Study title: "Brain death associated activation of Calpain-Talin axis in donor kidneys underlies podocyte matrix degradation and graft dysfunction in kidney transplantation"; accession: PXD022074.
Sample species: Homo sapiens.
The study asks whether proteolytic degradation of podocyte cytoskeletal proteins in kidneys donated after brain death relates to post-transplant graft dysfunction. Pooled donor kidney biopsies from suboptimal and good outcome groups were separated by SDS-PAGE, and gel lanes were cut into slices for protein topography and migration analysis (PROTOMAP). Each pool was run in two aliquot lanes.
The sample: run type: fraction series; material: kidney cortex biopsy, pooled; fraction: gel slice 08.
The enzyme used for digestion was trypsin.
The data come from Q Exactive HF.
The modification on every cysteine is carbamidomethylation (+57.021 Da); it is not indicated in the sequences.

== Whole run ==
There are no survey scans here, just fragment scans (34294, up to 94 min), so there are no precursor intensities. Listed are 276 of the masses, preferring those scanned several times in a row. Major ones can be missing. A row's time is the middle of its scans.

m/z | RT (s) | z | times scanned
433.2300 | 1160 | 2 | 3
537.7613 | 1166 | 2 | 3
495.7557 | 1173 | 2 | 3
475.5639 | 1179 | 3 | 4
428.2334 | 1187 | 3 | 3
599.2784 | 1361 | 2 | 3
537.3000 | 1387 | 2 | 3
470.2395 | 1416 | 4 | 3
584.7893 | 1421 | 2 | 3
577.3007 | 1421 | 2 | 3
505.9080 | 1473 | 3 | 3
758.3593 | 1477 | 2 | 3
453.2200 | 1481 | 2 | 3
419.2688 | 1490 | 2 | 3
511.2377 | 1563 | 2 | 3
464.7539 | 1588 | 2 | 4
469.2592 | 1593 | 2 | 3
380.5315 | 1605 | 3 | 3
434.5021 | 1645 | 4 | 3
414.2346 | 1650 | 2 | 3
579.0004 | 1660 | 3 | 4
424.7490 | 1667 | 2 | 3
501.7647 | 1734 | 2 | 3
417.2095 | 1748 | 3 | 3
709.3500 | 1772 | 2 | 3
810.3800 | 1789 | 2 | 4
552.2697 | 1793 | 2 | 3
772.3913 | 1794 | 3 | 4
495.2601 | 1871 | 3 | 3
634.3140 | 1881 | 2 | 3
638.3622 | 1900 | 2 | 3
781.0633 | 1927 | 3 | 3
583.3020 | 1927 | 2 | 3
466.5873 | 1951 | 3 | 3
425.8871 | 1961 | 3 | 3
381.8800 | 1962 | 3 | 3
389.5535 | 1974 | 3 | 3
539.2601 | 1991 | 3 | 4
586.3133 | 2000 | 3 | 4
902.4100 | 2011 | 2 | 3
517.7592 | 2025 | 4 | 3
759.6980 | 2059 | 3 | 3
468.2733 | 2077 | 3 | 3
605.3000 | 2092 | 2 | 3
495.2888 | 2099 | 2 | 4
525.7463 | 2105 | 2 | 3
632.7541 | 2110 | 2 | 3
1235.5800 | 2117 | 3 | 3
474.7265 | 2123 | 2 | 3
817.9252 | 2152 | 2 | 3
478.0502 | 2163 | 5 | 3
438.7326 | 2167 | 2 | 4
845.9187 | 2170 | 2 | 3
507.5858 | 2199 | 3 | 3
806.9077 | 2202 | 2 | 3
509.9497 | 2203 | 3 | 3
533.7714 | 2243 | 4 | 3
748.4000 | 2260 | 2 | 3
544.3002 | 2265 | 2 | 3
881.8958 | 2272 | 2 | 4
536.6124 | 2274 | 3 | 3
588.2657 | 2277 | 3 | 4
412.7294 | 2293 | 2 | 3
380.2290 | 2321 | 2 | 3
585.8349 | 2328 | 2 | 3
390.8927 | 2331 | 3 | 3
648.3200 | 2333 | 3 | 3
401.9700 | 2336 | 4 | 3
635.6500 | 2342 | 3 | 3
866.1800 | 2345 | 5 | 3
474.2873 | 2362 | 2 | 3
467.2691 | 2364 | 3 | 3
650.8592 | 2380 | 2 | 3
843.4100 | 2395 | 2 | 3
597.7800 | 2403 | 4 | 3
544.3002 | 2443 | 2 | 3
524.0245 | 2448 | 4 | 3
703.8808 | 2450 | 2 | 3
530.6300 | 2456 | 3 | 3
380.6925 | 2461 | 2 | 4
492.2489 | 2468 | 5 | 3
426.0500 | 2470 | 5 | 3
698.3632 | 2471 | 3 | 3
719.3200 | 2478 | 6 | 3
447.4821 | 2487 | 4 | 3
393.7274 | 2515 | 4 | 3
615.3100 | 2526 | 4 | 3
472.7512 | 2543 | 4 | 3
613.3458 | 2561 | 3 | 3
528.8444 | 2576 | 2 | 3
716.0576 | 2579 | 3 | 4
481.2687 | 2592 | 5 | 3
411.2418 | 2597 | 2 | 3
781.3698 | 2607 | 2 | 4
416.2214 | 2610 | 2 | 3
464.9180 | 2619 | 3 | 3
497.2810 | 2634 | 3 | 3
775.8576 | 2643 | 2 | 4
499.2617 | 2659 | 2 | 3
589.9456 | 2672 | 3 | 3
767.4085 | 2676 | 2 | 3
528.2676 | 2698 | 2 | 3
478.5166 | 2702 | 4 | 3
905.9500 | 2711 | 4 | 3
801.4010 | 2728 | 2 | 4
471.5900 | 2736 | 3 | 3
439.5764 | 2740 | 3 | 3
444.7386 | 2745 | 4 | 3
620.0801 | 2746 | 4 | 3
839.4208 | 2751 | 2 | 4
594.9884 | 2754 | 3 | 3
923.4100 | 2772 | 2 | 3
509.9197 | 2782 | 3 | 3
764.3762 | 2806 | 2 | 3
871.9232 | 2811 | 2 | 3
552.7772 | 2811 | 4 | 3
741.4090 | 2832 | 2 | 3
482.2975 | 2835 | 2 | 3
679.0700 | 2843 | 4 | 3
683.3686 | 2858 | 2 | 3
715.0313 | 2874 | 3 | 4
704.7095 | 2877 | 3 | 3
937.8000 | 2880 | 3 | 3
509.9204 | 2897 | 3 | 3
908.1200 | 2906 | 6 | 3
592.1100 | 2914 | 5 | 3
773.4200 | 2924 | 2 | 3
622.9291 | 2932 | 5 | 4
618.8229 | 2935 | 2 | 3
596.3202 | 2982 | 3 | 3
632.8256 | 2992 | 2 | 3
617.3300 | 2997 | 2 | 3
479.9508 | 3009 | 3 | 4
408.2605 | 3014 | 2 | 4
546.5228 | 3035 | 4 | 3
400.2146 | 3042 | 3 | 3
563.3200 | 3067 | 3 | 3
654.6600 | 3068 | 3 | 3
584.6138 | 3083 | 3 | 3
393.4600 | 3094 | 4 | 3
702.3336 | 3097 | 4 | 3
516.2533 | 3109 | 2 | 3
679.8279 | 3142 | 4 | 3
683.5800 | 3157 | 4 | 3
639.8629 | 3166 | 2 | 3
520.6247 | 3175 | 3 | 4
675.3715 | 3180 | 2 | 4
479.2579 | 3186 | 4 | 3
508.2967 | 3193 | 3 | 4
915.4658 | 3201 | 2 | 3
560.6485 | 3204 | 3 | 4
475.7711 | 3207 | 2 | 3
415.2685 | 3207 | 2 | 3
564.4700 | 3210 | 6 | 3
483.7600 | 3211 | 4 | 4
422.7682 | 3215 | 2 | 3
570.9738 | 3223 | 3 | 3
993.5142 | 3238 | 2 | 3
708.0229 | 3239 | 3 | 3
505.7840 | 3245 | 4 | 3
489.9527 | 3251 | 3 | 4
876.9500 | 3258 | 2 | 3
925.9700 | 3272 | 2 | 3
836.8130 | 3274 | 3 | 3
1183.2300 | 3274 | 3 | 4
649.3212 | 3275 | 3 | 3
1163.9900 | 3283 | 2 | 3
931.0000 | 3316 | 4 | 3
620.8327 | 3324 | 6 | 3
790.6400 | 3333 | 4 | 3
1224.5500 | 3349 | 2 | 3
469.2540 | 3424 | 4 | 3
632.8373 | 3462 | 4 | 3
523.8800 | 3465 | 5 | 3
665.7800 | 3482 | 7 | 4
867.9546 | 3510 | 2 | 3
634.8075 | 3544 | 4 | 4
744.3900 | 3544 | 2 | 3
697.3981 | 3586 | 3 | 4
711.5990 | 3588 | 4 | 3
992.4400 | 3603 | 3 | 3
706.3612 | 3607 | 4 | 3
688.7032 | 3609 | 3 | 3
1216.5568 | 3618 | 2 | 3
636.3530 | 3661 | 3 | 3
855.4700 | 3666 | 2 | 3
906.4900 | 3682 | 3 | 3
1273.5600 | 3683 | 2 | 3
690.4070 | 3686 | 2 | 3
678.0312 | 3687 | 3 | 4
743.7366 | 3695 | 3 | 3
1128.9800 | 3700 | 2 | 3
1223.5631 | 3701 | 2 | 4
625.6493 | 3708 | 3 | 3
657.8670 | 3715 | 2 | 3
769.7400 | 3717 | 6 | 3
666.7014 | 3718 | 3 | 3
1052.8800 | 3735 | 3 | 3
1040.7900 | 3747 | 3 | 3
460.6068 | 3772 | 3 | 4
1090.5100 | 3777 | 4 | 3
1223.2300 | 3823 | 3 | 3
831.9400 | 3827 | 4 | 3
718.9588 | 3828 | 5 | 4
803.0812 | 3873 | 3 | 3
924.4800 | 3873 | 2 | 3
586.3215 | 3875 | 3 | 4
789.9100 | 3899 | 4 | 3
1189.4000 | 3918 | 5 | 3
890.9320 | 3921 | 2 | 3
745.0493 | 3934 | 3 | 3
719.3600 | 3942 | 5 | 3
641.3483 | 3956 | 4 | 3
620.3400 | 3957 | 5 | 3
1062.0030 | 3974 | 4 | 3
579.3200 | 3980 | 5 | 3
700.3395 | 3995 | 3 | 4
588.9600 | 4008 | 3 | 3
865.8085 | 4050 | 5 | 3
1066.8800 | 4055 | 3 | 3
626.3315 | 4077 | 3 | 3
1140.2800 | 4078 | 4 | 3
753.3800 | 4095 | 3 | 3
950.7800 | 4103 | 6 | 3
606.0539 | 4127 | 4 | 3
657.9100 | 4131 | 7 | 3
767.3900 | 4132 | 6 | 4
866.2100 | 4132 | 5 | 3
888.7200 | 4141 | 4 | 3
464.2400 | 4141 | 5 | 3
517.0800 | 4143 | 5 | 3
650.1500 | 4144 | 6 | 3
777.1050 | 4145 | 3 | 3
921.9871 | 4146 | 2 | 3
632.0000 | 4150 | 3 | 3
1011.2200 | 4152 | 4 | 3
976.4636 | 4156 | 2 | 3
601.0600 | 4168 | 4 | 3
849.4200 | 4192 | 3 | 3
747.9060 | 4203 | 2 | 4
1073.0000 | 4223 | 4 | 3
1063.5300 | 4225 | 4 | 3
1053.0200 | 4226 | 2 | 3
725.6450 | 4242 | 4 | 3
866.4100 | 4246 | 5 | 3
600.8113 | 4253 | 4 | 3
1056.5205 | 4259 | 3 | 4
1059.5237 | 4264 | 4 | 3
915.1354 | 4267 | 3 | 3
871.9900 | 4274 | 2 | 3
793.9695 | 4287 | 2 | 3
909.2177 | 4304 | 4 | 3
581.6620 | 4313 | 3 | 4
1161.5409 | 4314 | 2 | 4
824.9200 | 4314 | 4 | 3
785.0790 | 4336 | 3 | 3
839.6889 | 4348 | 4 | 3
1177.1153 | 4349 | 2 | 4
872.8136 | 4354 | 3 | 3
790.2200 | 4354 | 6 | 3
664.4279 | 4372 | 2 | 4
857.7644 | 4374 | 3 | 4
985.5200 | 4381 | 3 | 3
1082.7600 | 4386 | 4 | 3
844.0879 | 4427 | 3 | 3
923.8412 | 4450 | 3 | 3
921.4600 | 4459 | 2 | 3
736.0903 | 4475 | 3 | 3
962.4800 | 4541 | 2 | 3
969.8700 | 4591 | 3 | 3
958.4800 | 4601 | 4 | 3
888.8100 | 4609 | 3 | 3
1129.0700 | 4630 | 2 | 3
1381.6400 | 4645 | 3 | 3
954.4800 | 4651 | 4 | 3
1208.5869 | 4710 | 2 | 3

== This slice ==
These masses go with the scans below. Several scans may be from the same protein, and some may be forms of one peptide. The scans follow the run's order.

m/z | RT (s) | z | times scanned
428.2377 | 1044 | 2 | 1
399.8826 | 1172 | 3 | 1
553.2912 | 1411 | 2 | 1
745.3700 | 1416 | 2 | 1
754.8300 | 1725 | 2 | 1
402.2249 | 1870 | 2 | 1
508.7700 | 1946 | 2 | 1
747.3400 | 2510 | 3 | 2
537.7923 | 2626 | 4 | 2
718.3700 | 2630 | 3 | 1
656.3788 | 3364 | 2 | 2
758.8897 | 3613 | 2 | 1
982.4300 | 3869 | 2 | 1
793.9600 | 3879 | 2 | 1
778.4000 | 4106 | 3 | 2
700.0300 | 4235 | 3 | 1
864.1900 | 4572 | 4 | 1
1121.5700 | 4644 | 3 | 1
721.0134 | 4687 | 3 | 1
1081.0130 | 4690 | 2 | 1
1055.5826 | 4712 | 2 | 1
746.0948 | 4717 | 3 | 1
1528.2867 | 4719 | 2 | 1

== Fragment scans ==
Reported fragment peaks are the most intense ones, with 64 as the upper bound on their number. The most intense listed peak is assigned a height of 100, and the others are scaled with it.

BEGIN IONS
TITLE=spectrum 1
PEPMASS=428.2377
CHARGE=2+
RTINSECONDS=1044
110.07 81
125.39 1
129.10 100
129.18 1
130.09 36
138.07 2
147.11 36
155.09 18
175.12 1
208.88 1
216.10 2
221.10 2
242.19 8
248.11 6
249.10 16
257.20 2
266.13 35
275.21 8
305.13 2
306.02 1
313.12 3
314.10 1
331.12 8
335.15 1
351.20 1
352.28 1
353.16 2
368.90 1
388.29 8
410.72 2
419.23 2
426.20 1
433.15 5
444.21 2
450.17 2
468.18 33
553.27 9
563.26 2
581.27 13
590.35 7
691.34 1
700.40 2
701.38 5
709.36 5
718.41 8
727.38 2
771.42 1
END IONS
Possible identities:
1. HQSDLKK | 99%
Fragment ions: immonium H = 110.07, y1-18 = 129.10, y1-17 = 130.09, y1 = 147.11, int. QS = 216.10, int. LK = 242.19, b2-18 = 248.11, b2-17 = 249.10, y2-18 = 257.20, b2 = 266.13, y2 = 275.21, int. QSD-18 = 313.12, int. QSD = 331.12, b3-18 = 335.15, y6-17^2+ = 351.20, b3 = 353.16, y3 = 388.29, parent-18^2+ = 419.23, int. QSDL = 444.21, b4-18 = 450.17, b4 = 468.18, a5 = 553.27, b5-18 = 563.26, b5 = 581.27, y5 = 590.35, y6-18 = 700.40, y6-17 = 701.38, b6 = 709.36, y6 = 718.41

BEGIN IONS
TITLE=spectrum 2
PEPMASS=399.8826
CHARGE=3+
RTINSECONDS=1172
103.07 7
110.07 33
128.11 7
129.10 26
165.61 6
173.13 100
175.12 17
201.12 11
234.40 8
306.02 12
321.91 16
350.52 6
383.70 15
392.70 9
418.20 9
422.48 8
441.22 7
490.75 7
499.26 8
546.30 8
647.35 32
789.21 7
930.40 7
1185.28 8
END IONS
Possible identities:
1. SIVNHTKQDR | 99%
Fragment ions: immonium H = 110.07, a2 = 173.13, y1 = 175.12, b2 = 201.12, y6-18^2+ = 383.70, y6^2+ = 392.70, y3 = 418.20, y7-17^2+ = 441.22, y8-17^2+ = 490.75, y8^2+ = 499.26, y4 = 546.30, y5 = 647.35

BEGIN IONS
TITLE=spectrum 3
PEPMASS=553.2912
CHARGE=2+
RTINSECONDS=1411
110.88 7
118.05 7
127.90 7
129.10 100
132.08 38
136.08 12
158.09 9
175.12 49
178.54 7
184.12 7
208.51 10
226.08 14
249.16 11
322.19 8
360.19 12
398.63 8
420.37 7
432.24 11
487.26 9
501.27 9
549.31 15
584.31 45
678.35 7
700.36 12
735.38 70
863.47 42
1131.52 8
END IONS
Possible identities:
1. NQKGEQVFR | 99%
Fragment ions: y1-17 = 158.09, y1 = 175.12, b2-17 = 226.08, y2 = 322.19, y7^2+ = 432.24, y8-18^2+ = 487.26, y4 = 549.31, y5 = 678.35, y6 = 735.38, y7 = 863.47

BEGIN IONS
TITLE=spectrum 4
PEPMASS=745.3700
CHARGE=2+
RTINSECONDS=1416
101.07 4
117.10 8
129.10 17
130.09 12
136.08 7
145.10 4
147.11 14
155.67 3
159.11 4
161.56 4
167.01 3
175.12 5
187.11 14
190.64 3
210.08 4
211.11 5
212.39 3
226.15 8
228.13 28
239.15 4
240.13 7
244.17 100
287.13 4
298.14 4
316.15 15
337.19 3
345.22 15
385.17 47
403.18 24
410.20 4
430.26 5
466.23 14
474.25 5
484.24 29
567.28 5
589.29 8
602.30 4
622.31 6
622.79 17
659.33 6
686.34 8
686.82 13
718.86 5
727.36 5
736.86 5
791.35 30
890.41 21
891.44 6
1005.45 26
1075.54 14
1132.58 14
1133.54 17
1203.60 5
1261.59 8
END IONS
Possible identities:
1. VQQKDVSDEDVAR with an M+1 precursor | 99%
Fragment ions: immonium Q = 101.07, y1 = 175.12, b2-17 = 211.11, b2 = 228.13, y3 = 345.22, y10^2+ = 567.28, y5 = 589.29, y11-18^2+ = 622.31, y11-17^2+ = 622.79, y12-18^2+ = 686.34, y12-17^2+ = 686.82, y7 = 791.35, y8 = 890.41, y9 = 1005.45, y10 = 1133.54, y11 = 1261.59

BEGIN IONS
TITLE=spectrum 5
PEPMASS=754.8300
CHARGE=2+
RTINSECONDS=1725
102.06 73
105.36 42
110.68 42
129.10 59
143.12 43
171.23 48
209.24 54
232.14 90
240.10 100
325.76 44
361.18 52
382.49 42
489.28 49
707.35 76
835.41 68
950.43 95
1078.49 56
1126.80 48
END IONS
Possible identities:
1. (+42.01)-MEQQDQSMKEGR | 99%
Fragment ions: immonium E = 102.06, y2 = 232.14, y3 = 361.18, y4 = 489.28, y6 = 707.35, y7 = 835.41, y8 = 950.43, y9 = 1078.49

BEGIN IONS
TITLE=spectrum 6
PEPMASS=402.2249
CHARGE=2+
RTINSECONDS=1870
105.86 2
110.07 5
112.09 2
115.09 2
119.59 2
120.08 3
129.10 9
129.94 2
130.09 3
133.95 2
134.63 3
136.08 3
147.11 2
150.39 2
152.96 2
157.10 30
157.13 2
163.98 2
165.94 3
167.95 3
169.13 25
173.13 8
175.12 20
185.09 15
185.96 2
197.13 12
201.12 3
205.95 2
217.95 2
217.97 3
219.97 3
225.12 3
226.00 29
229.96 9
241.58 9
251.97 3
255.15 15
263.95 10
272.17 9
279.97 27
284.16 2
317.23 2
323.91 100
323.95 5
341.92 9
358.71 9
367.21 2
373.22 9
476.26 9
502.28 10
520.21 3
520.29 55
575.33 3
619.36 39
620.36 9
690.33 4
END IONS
Possible identities:
1. SPVFTPR | 99%
Fragment ions: immonium R-17 = 112.09, immonium F = 120.08, a2 = 157.10, y1 = 175.12, b2 = 185.09, y2-17 = 255.15, y2 = 272.17, b3 = 284.16, y6^2+ = 358.71, y3 = 373.22, y4-18 = 502.28, y4 = 520.29, y5 = 619.36

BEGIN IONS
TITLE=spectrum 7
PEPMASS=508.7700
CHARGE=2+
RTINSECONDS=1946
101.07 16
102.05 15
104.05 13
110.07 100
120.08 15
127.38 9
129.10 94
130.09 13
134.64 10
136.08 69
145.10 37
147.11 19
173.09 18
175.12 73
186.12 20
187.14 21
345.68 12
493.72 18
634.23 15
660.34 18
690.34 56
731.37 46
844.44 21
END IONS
Possible identities:
1. TALAEDQLR | 80%
Fragment ions: immonium Q = 101.07, immonium E = 102.05, a2 = 145.10, b2 = 173.09, y1 = 175.12, y5 = 660.34, y6 = 731.37, y7 = 844.44

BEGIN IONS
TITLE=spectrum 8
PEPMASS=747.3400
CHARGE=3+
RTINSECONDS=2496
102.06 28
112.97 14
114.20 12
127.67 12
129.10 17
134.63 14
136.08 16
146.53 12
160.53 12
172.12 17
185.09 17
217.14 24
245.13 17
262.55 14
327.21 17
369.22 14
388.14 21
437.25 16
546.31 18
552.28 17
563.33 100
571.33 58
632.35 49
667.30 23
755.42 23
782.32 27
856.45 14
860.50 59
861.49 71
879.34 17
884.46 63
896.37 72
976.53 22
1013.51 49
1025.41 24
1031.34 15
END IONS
Possible identities:
1. GIRPFPSEETTENDDDVYR | 99%
Fragment ions: immonium E = 102.06, immonium Y = 136.08, int. PS = 185.09, b3 = 327.21, y3 = 437.25, y4 = 552.28, b5 = 571.33, y5 = 667.30, b7 = 755.42, y6 = 782.32, y7-17 = 879.34, b8 = 884.46, y7 = 896.37, b9 = 1013.51, y8 = 1025.41

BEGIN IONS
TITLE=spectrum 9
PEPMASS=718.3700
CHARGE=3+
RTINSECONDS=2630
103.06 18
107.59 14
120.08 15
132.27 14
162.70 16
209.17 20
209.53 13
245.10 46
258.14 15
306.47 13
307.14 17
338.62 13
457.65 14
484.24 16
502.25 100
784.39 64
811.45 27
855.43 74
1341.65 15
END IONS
Possible identities:
1. LAARQEDAPM(+15.99)IEPLVPEEK with an M+1 precursor | 55%
2. LAARQEDAP(+15.99)MIEPLVPEEK with an M+1 precursor | 5%
The doubt is over which residue is modified.
Fragment ions, assuming the first: int. PM(+15.99) = 245.10, y2-18 = 258.14, y4-18 = 484.24, y4 = 502.25, b7 = 784.39, y7 = 811.45, b8 = 855.43, b12 = 1341.65

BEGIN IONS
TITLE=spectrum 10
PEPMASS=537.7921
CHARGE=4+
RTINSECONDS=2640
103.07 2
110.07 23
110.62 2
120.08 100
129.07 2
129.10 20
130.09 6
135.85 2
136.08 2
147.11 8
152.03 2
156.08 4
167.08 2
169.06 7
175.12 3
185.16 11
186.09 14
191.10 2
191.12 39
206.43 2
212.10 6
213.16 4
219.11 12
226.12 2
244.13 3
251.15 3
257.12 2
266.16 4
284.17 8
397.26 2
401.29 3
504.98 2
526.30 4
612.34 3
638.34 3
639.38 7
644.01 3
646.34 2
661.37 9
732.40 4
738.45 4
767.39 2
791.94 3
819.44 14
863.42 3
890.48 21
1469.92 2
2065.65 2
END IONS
Possible identities:
1. FAPNHTKELEDKVIELHK | 90%
Fragment ions: immonium H = 110.07, immonium F = 120.08, y1-18 = 129.10, y1-17 = 130.09, y1 = 147.11, int. VI-28 = 185.16, a2 = 191.12, int. PN = 212.10, int. VI = 213.16, b2 = 219.11, int. DK = 244.13, int. LH = 251.15, y2-18 = 266.16, y2 = 284.17, y3 = 397.26, y4 = 526.30, y5 = 639.38, y16^3+ = 644.01, y12-17^2+ = 732.40, y6 = 738.45

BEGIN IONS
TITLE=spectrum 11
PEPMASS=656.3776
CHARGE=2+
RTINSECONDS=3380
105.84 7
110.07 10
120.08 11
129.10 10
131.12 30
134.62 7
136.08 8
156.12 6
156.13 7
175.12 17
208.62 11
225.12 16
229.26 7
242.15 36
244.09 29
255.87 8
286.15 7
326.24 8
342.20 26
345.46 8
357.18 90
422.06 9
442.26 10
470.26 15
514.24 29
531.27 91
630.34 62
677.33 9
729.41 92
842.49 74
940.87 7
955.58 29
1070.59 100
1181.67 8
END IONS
Possible identities:
1. LQDLLVVPMQR | 99%
Fragment ions: y1 = 175.12, b2-17 = 225.12, b2 = 242.15, int. QD = 244.09, y2-17 = 286.15, int. LLV = 326.24, int. DLL = 342.20, b3 = 357.18, b4 = 470.26, y4-17 = 514.24, y4 = 531.27, y5 = 630.34, y6 = 729.41, y7 = 842.49, y8 = 955.58, y9 = 1070.59

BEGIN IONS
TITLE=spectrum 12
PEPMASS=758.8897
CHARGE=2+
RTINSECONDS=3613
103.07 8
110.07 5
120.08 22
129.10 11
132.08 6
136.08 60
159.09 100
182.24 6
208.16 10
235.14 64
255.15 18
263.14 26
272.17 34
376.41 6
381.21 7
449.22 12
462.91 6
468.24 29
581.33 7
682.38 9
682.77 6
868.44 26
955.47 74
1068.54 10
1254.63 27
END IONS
Possible identities:
1. YVWLSGETLSFSK | 99%
Fragment ions: immonium F = 120.08, y1-18 = 129.10, immonium Y = 136.08, immonium W = 159.09, a2 = 235.14, b2 = 263.14, y3 = 381.21, b3 = 449.22, y4 = 468.24, y5 = 581.33, y6 = 682.38, y8 = 868.44, y9 = 955.47, y10 = 1068.54, y11 = 1254.63

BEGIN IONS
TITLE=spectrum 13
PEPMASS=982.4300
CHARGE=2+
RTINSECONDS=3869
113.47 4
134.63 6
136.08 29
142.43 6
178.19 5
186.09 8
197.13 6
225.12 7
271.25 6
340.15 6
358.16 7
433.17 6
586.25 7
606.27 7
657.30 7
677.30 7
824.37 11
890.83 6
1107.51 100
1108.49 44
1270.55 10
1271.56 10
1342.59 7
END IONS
Possible identities: no peptide assigned

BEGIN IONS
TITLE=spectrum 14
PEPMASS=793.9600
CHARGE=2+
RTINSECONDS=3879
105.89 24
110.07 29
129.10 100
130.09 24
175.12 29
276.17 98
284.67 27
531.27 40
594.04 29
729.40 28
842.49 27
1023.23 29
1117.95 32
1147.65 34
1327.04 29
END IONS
Against scan 11, the neutral mass is about 275.16 Da heavier. Shared peaks include that scan's y1, y4, y6 and y7.
Possible identities:
1. FKLQDLLVVPMQR | 90%
Fragment ions: y1 = 175.12, b2 = 276.17, y4 = 531.27, y6 = 729.40, y7 = 842.49

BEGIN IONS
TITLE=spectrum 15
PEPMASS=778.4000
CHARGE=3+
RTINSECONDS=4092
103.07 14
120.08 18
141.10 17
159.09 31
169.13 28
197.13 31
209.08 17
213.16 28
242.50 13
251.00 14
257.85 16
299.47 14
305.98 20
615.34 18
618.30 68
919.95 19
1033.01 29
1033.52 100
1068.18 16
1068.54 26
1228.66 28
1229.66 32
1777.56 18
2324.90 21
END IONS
Possible identities:
1. VPAPEAFRDPIWSTWALYGR with an M+1 precursor | 60%
Fragment ions: immonium F = 120.08, immonium W = 159.09, a2 = 169.13, b2 = 197.13, y15^2+ = 919.95, y17^2+ = 1033.01, y17^2+ isotope = 1033.52, y18^2+ = 1068.54

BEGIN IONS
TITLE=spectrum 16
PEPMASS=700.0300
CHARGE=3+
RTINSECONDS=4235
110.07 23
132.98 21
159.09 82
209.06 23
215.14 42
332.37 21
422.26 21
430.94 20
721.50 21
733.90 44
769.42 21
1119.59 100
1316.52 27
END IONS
Possible identities:
1. ELWMAPLHPFLLQCVSR with an M+1 precursor | 60%
Fragment ions: immonium H = 110.07, immonium W = 159.09, a2 = 215.14, y12^2+ = 733.90, y13^2+ = 769.42, y9 = 1119.59

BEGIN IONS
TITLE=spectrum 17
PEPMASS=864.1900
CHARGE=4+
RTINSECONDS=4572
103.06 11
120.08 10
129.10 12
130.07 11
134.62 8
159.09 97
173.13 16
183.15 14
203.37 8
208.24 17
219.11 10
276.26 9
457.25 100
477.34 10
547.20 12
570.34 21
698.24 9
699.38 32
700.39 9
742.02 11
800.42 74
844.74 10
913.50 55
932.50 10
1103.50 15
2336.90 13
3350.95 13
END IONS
Possible identities:
1. QMDCNWELHKEVGTTPIVTWLLTEIPAGGR with an M+2 precursor | 55%
2. QMDCN(+0.98)WELHKEVGTTPIVTWLLTEIPAGGR with an M+1 precursor | 5%
Deamidation and a 13C precursor both add about 1 Da.
Fragment ions, assuming the first: immonium W = 159.09, y5 = 457.25, y6 = 570.34, y7 = 699.38, y8 = 800.42, y9 = 913.50

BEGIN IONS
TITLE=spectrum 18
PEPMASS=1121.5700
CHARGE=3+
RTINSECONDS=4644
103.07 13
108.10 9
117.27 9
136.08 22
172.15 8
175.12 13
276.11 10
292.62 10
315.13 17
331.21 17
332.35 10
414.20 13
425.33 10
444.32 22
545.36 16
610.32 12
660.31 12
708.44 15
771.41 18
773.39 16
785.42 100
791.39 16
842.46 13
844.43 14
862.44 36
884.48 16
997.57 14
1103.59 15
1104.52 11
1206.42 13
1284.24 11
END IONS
Possible identities:
1. RLMVVGDAPESIQFVLDEDSYLVPELDGVR with an M+1 precursor | 55%
Fragment ions: immonium Y = 136.08, y1 = 175.12, y3 = 331.21, b7 = 771.41, y7 = 785.42, b8 = 842.46, y8 = 884.48, y9 = 997.57

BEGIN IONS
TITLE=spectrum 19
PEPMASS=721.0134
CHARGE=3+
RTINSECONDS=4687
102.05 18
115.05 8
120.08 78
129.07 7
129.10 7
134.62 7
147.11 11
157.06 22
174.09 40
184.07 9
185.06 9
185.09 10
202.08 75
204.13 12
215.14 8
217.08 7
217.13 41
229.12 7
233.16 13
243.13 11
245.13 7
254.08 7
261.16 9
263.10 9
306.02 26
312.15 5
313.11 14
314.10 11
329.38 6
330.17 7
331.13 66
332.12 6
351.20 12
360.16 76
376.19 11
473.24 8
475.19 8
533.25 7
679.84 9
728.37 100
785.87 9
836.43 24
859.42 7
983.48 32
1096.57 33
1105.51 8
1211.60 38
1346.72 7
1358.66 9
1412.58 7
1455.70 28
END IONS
Possible identities:
1. NSELFDPFDLFDVRDFGK | 99%
Fragment ions: immonium E = 102.05, immonium F = 120.08, y1-18 = 129.10, y1 = 147.11, a2 = 174.09, b2-18 = 184.07, b2-17 = 185.06, b2 = 202.08, y2 = 204.13, int. EL-28 = 215.14, int. SE = 217.08, int. PF-28 = 217.13, int. DL = 229.12, int. LF-28 = 233.16, int. EL = 243.13, int. PF = 245.13, int. LF = 261.16, int. FD = 263.10, int. SEL-18 = 312.15, b3-18 = 313.11, b3-17 = 314.10, int. SEL = 330.17, b3 = 331.13, y3 = 351.20, int. FDP = 360.16, int. LFD = 376.19, int. LFDP = 473.24, y11^2+ = 679.84, y12^2+ = 728.37, y13^2+ = 785.87, y7 = 836.43, y14^2+ = 859.42, y8 = 983.48, y9 = 1096.57, y10 = 1211.60, y11 = 1358.66, y12 = 1455.70

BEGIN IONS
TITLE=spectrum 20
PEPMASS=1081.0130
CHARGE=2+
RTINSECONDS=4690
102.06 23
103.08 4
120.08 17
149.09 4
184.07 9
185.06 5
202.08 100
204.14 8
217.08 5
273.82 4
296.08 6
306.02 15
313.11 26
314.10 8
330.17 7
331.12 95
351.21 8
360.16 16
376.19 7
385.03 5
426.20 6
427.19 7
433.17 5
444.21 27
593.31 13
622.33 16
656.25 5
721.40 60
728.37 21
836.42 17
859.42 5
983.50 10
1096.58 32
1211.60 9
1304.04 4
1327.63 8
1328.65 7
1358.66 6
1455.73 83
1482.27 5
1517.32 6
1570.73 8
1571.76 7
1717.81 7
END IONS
The same neutral mass as scan 19, in a different charge state and at about the same time. Recurring here: scan 19's y7, y8, y9, y10, y11, y12, y12^2+ and y14^2+.
Possible identities:
1. NSELFDPFDLFDVRDFGK | 99%
Fragment ions: immonium E = 102.06, immonium F = 120.08, b2-18 = 184.07, b2-17 = 185.06, b2 = 202.08, y2 = 204.14, int. SE = 217.08, b3-18 = 313.11, b3-17 = 314.10, int. SEL = 330.17, b3 = 331.12, y3 = 351.21, int. FDP = 360.16, int. LFD = 376.19, b4-18 = 426.20, b4-17 = 427.19, b4 = 444.21, y5 = 622.33, y6 = 721.40, y12^2+ = 728.37, y7 = 836.42, y14^2+ = 859.42, y8 = 983.50, y9 = 1096.58, y10 = 1211.60, y11 = 1358.66, y12 = 1455.73, y13 = 1570.73, y14 = 1717.81

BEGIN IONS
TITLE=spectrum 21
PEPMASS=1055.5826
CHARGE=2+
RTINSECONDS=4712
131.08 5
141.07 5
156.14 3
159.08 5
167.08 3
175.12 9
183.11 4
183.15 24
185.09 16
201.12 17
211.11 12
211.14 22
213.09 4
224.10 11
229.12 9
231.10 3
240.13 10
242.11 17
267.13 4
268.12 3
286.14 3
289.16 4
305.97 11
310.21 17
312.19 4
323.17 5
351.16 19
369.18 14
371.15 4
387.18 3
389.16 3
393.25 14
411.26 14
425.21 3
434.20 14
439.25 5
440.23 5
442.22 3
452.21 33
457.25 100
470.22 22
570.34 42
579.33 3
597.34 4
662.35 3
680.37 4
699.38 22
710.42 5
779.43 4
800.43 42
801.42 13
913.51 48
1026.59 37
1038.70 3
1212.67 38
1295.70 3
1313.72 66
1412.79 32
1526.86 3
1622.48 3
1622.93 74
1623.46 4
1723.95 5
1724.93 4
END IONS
Possible identities:
1. EVGTTPIVTWLLTEIPAGGR | 99%
Fragment ions: int. GT-28 = 131.08, int. GT-18 = 141.07, int. GT = 159.08, y1 = 175.12, int. PI-28 = 183.15, a2 = 201.12, b2-18 = 211.11, int. PI = 211.14, int. TE-18 = 213.09, b2 = 229.12, int. TE = 231.10, b3-18 = 268.12, b3 = 286.14, y3 = 289.16, int. PIV = 310.21, int. TPI = 312.19, b4-18 = 369.18, b4 = 387.18, int. TPIV = 411.26, y5-17 = 440.23, y5 = 457.25, b5-18 = 470.22, y6 = 570.34, int. PIVTW = 597.34, b7-18 = 680.37, y7 = 699.38, b8-18 = 779.43, y8 = 800.43, y9 = 913.51, y10 = 1026.59, y11 = 1212.67, y12-18 = 1295.70, y12 = 1313.72, y13 = 1412.79, y15 = 1622.93

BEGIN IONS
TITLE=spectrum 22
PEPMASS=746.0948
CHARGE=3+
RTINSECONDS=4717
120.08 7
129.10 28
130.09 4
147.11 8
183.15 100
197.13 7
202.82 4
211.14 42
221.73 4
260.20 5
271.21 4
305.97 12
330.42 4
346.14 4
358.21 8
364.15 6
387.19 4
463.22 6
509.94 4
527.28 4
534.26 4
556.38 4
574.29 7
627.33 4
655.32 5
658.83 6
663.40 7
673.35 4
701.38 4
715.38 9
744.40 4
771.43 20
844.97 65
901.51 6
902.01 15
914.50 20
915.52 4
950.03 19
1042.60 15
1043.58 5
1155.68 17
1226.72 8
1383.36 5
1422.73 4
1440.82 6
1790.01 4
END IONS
Possible identities:
1. (-17.03)-QLIPIFTDVALKFEHQLIK | 99%
Fragment ions: immonium F = 120.08, y1-18 = 129.10, y1-17 = 130.09, y1 = 147.11, a2 = 197.13, y2 = 260.20, int. FTD-18 = 346.14, int. PIF = 358.21, int. FTD = 364.15, int. TDVA = 387.19, int. FTDV = 463.22, int. PIFTD = 574.29, y11^2+ = 663.40, int. PIFTDV = 673.35, y13^2+ = 771.43, y14^2+ = 844.97, y15^2+ = 901.51, y7 = 914.50, y16^2+ = 950.03, y8 = 1042.60, y9 = 1155.68, y10 = 1226.72, y12 = 1440.82

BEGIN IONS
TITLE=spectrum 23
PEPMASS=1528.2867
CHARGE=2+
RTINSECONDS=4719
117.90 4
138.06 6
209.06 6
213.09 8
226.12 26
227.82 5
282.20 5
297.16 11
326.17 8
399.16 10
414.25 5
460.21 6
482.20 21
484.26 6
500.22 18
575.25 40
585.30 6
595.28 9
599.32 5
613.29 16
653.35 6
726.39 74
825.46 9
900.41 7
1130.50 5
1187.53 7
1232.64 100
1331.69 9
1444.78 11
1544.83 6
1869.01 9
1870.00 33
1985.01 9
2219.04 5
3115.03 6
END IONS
Possible identities:
1. IPDWTPQAYDPLDVLVPYFVPNTPAAR | 90%
Fragment ions: int. PD = 213.09, int. PQ = 226.12, int. PQA = 297.16, b3 = 326.17, int. PDW = 399.16, y4 = 414.25, int. PQAY = 460.21, int. PQAYD = 575.25, b5-18 = 595.28, b5 = 613.29, y7 = 726.39, y8 = 825.46, b10 = 1187.53, y11 = 1232.64, y12 = 1331.69, y13 = 1444.78, y17 = 1869.01

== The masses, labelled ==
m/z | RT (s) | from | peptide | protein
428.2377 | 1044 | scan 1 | HQSDLKK | CD34
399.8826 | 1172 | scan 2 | SIVNHTKQDR | VAV2
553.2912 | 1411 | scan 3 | NQKGEQVFR | MYORG
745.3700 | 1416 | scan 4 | VQQKDVSDEDVAR with an M+1 precursor | VPS16
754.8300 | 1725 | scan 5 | (+42.01)-MEQQDQSMKEGR | SLC2A5
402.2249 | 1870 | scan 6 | SPVFTPR | a variant or close relative of VAV2
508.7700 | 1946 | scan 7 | TALAEDQLR (uncertain) | GCC1, if the peptide is right
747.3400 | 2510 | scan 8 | GIRPFPSEETTENDDDVYR | VAV2
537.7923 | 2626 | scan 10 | FAPNHTKELEDKVIELHK | EPB41L3
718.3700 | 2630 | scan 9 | LAARQEDAPM(+15.99)IEPLVPEEK with an M+1 precursor (uncertain) | a variant or close relative of EPB41L3, if the peptide is right
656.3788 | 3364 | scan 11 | LQDLLVVPMQR | VAV2
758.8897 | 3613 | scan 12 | YVWLSGETLSFSK | RASAL1
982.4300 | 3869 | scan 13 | not assigned | -
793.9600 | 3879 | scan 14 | FKLQDLLVVPMQR | VAV2
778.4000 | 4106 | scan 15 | VPAPEAFRDPIWSTWALYGR with an M+1 precursor (uncertain) | MYORG, if the peptide is right
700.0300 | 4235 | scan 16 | ELWMAPLHPFLLQCVSR with an M+1 precursor (uncertain) | RASAL1, if the peptide is right
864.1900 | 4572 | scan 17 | QMDCNWELHKEVGTTPIVTWLLTEIPAGGR with an M+2 precursor (uncertain) | XPNPEP2, if the peptide is right
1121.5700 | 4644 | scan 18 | RLMVVGDAPESIQFVLDEDSYLVPELDGVR with an M+1 precursor (uncertain) | VPS16, if the peptide is right
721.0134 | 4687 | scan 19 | NSELFDPFDLFDVRDFGK | VAV2
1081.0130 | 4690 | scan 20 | NSELFDPFDLFDVRDFGK | VAV2
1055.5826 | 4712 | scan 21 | EVGTTPIVTWLLTEIPAGGR | XPNPEP2
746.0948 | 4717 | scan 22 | (-17.03)-QLIPIFTDVALKFEHQLIK | GTF3C4
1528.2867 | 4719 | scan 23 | IPDWTPQAYDPLDVLVPYFVPNTPAAR | SGSH

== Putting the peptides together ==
- Scans 2, 6, 8, 11, 14, 19 and 20: 6 peptides of Guanine nucleotide exchange factor VAV2 (VAV2, P52735) or of its close relatives.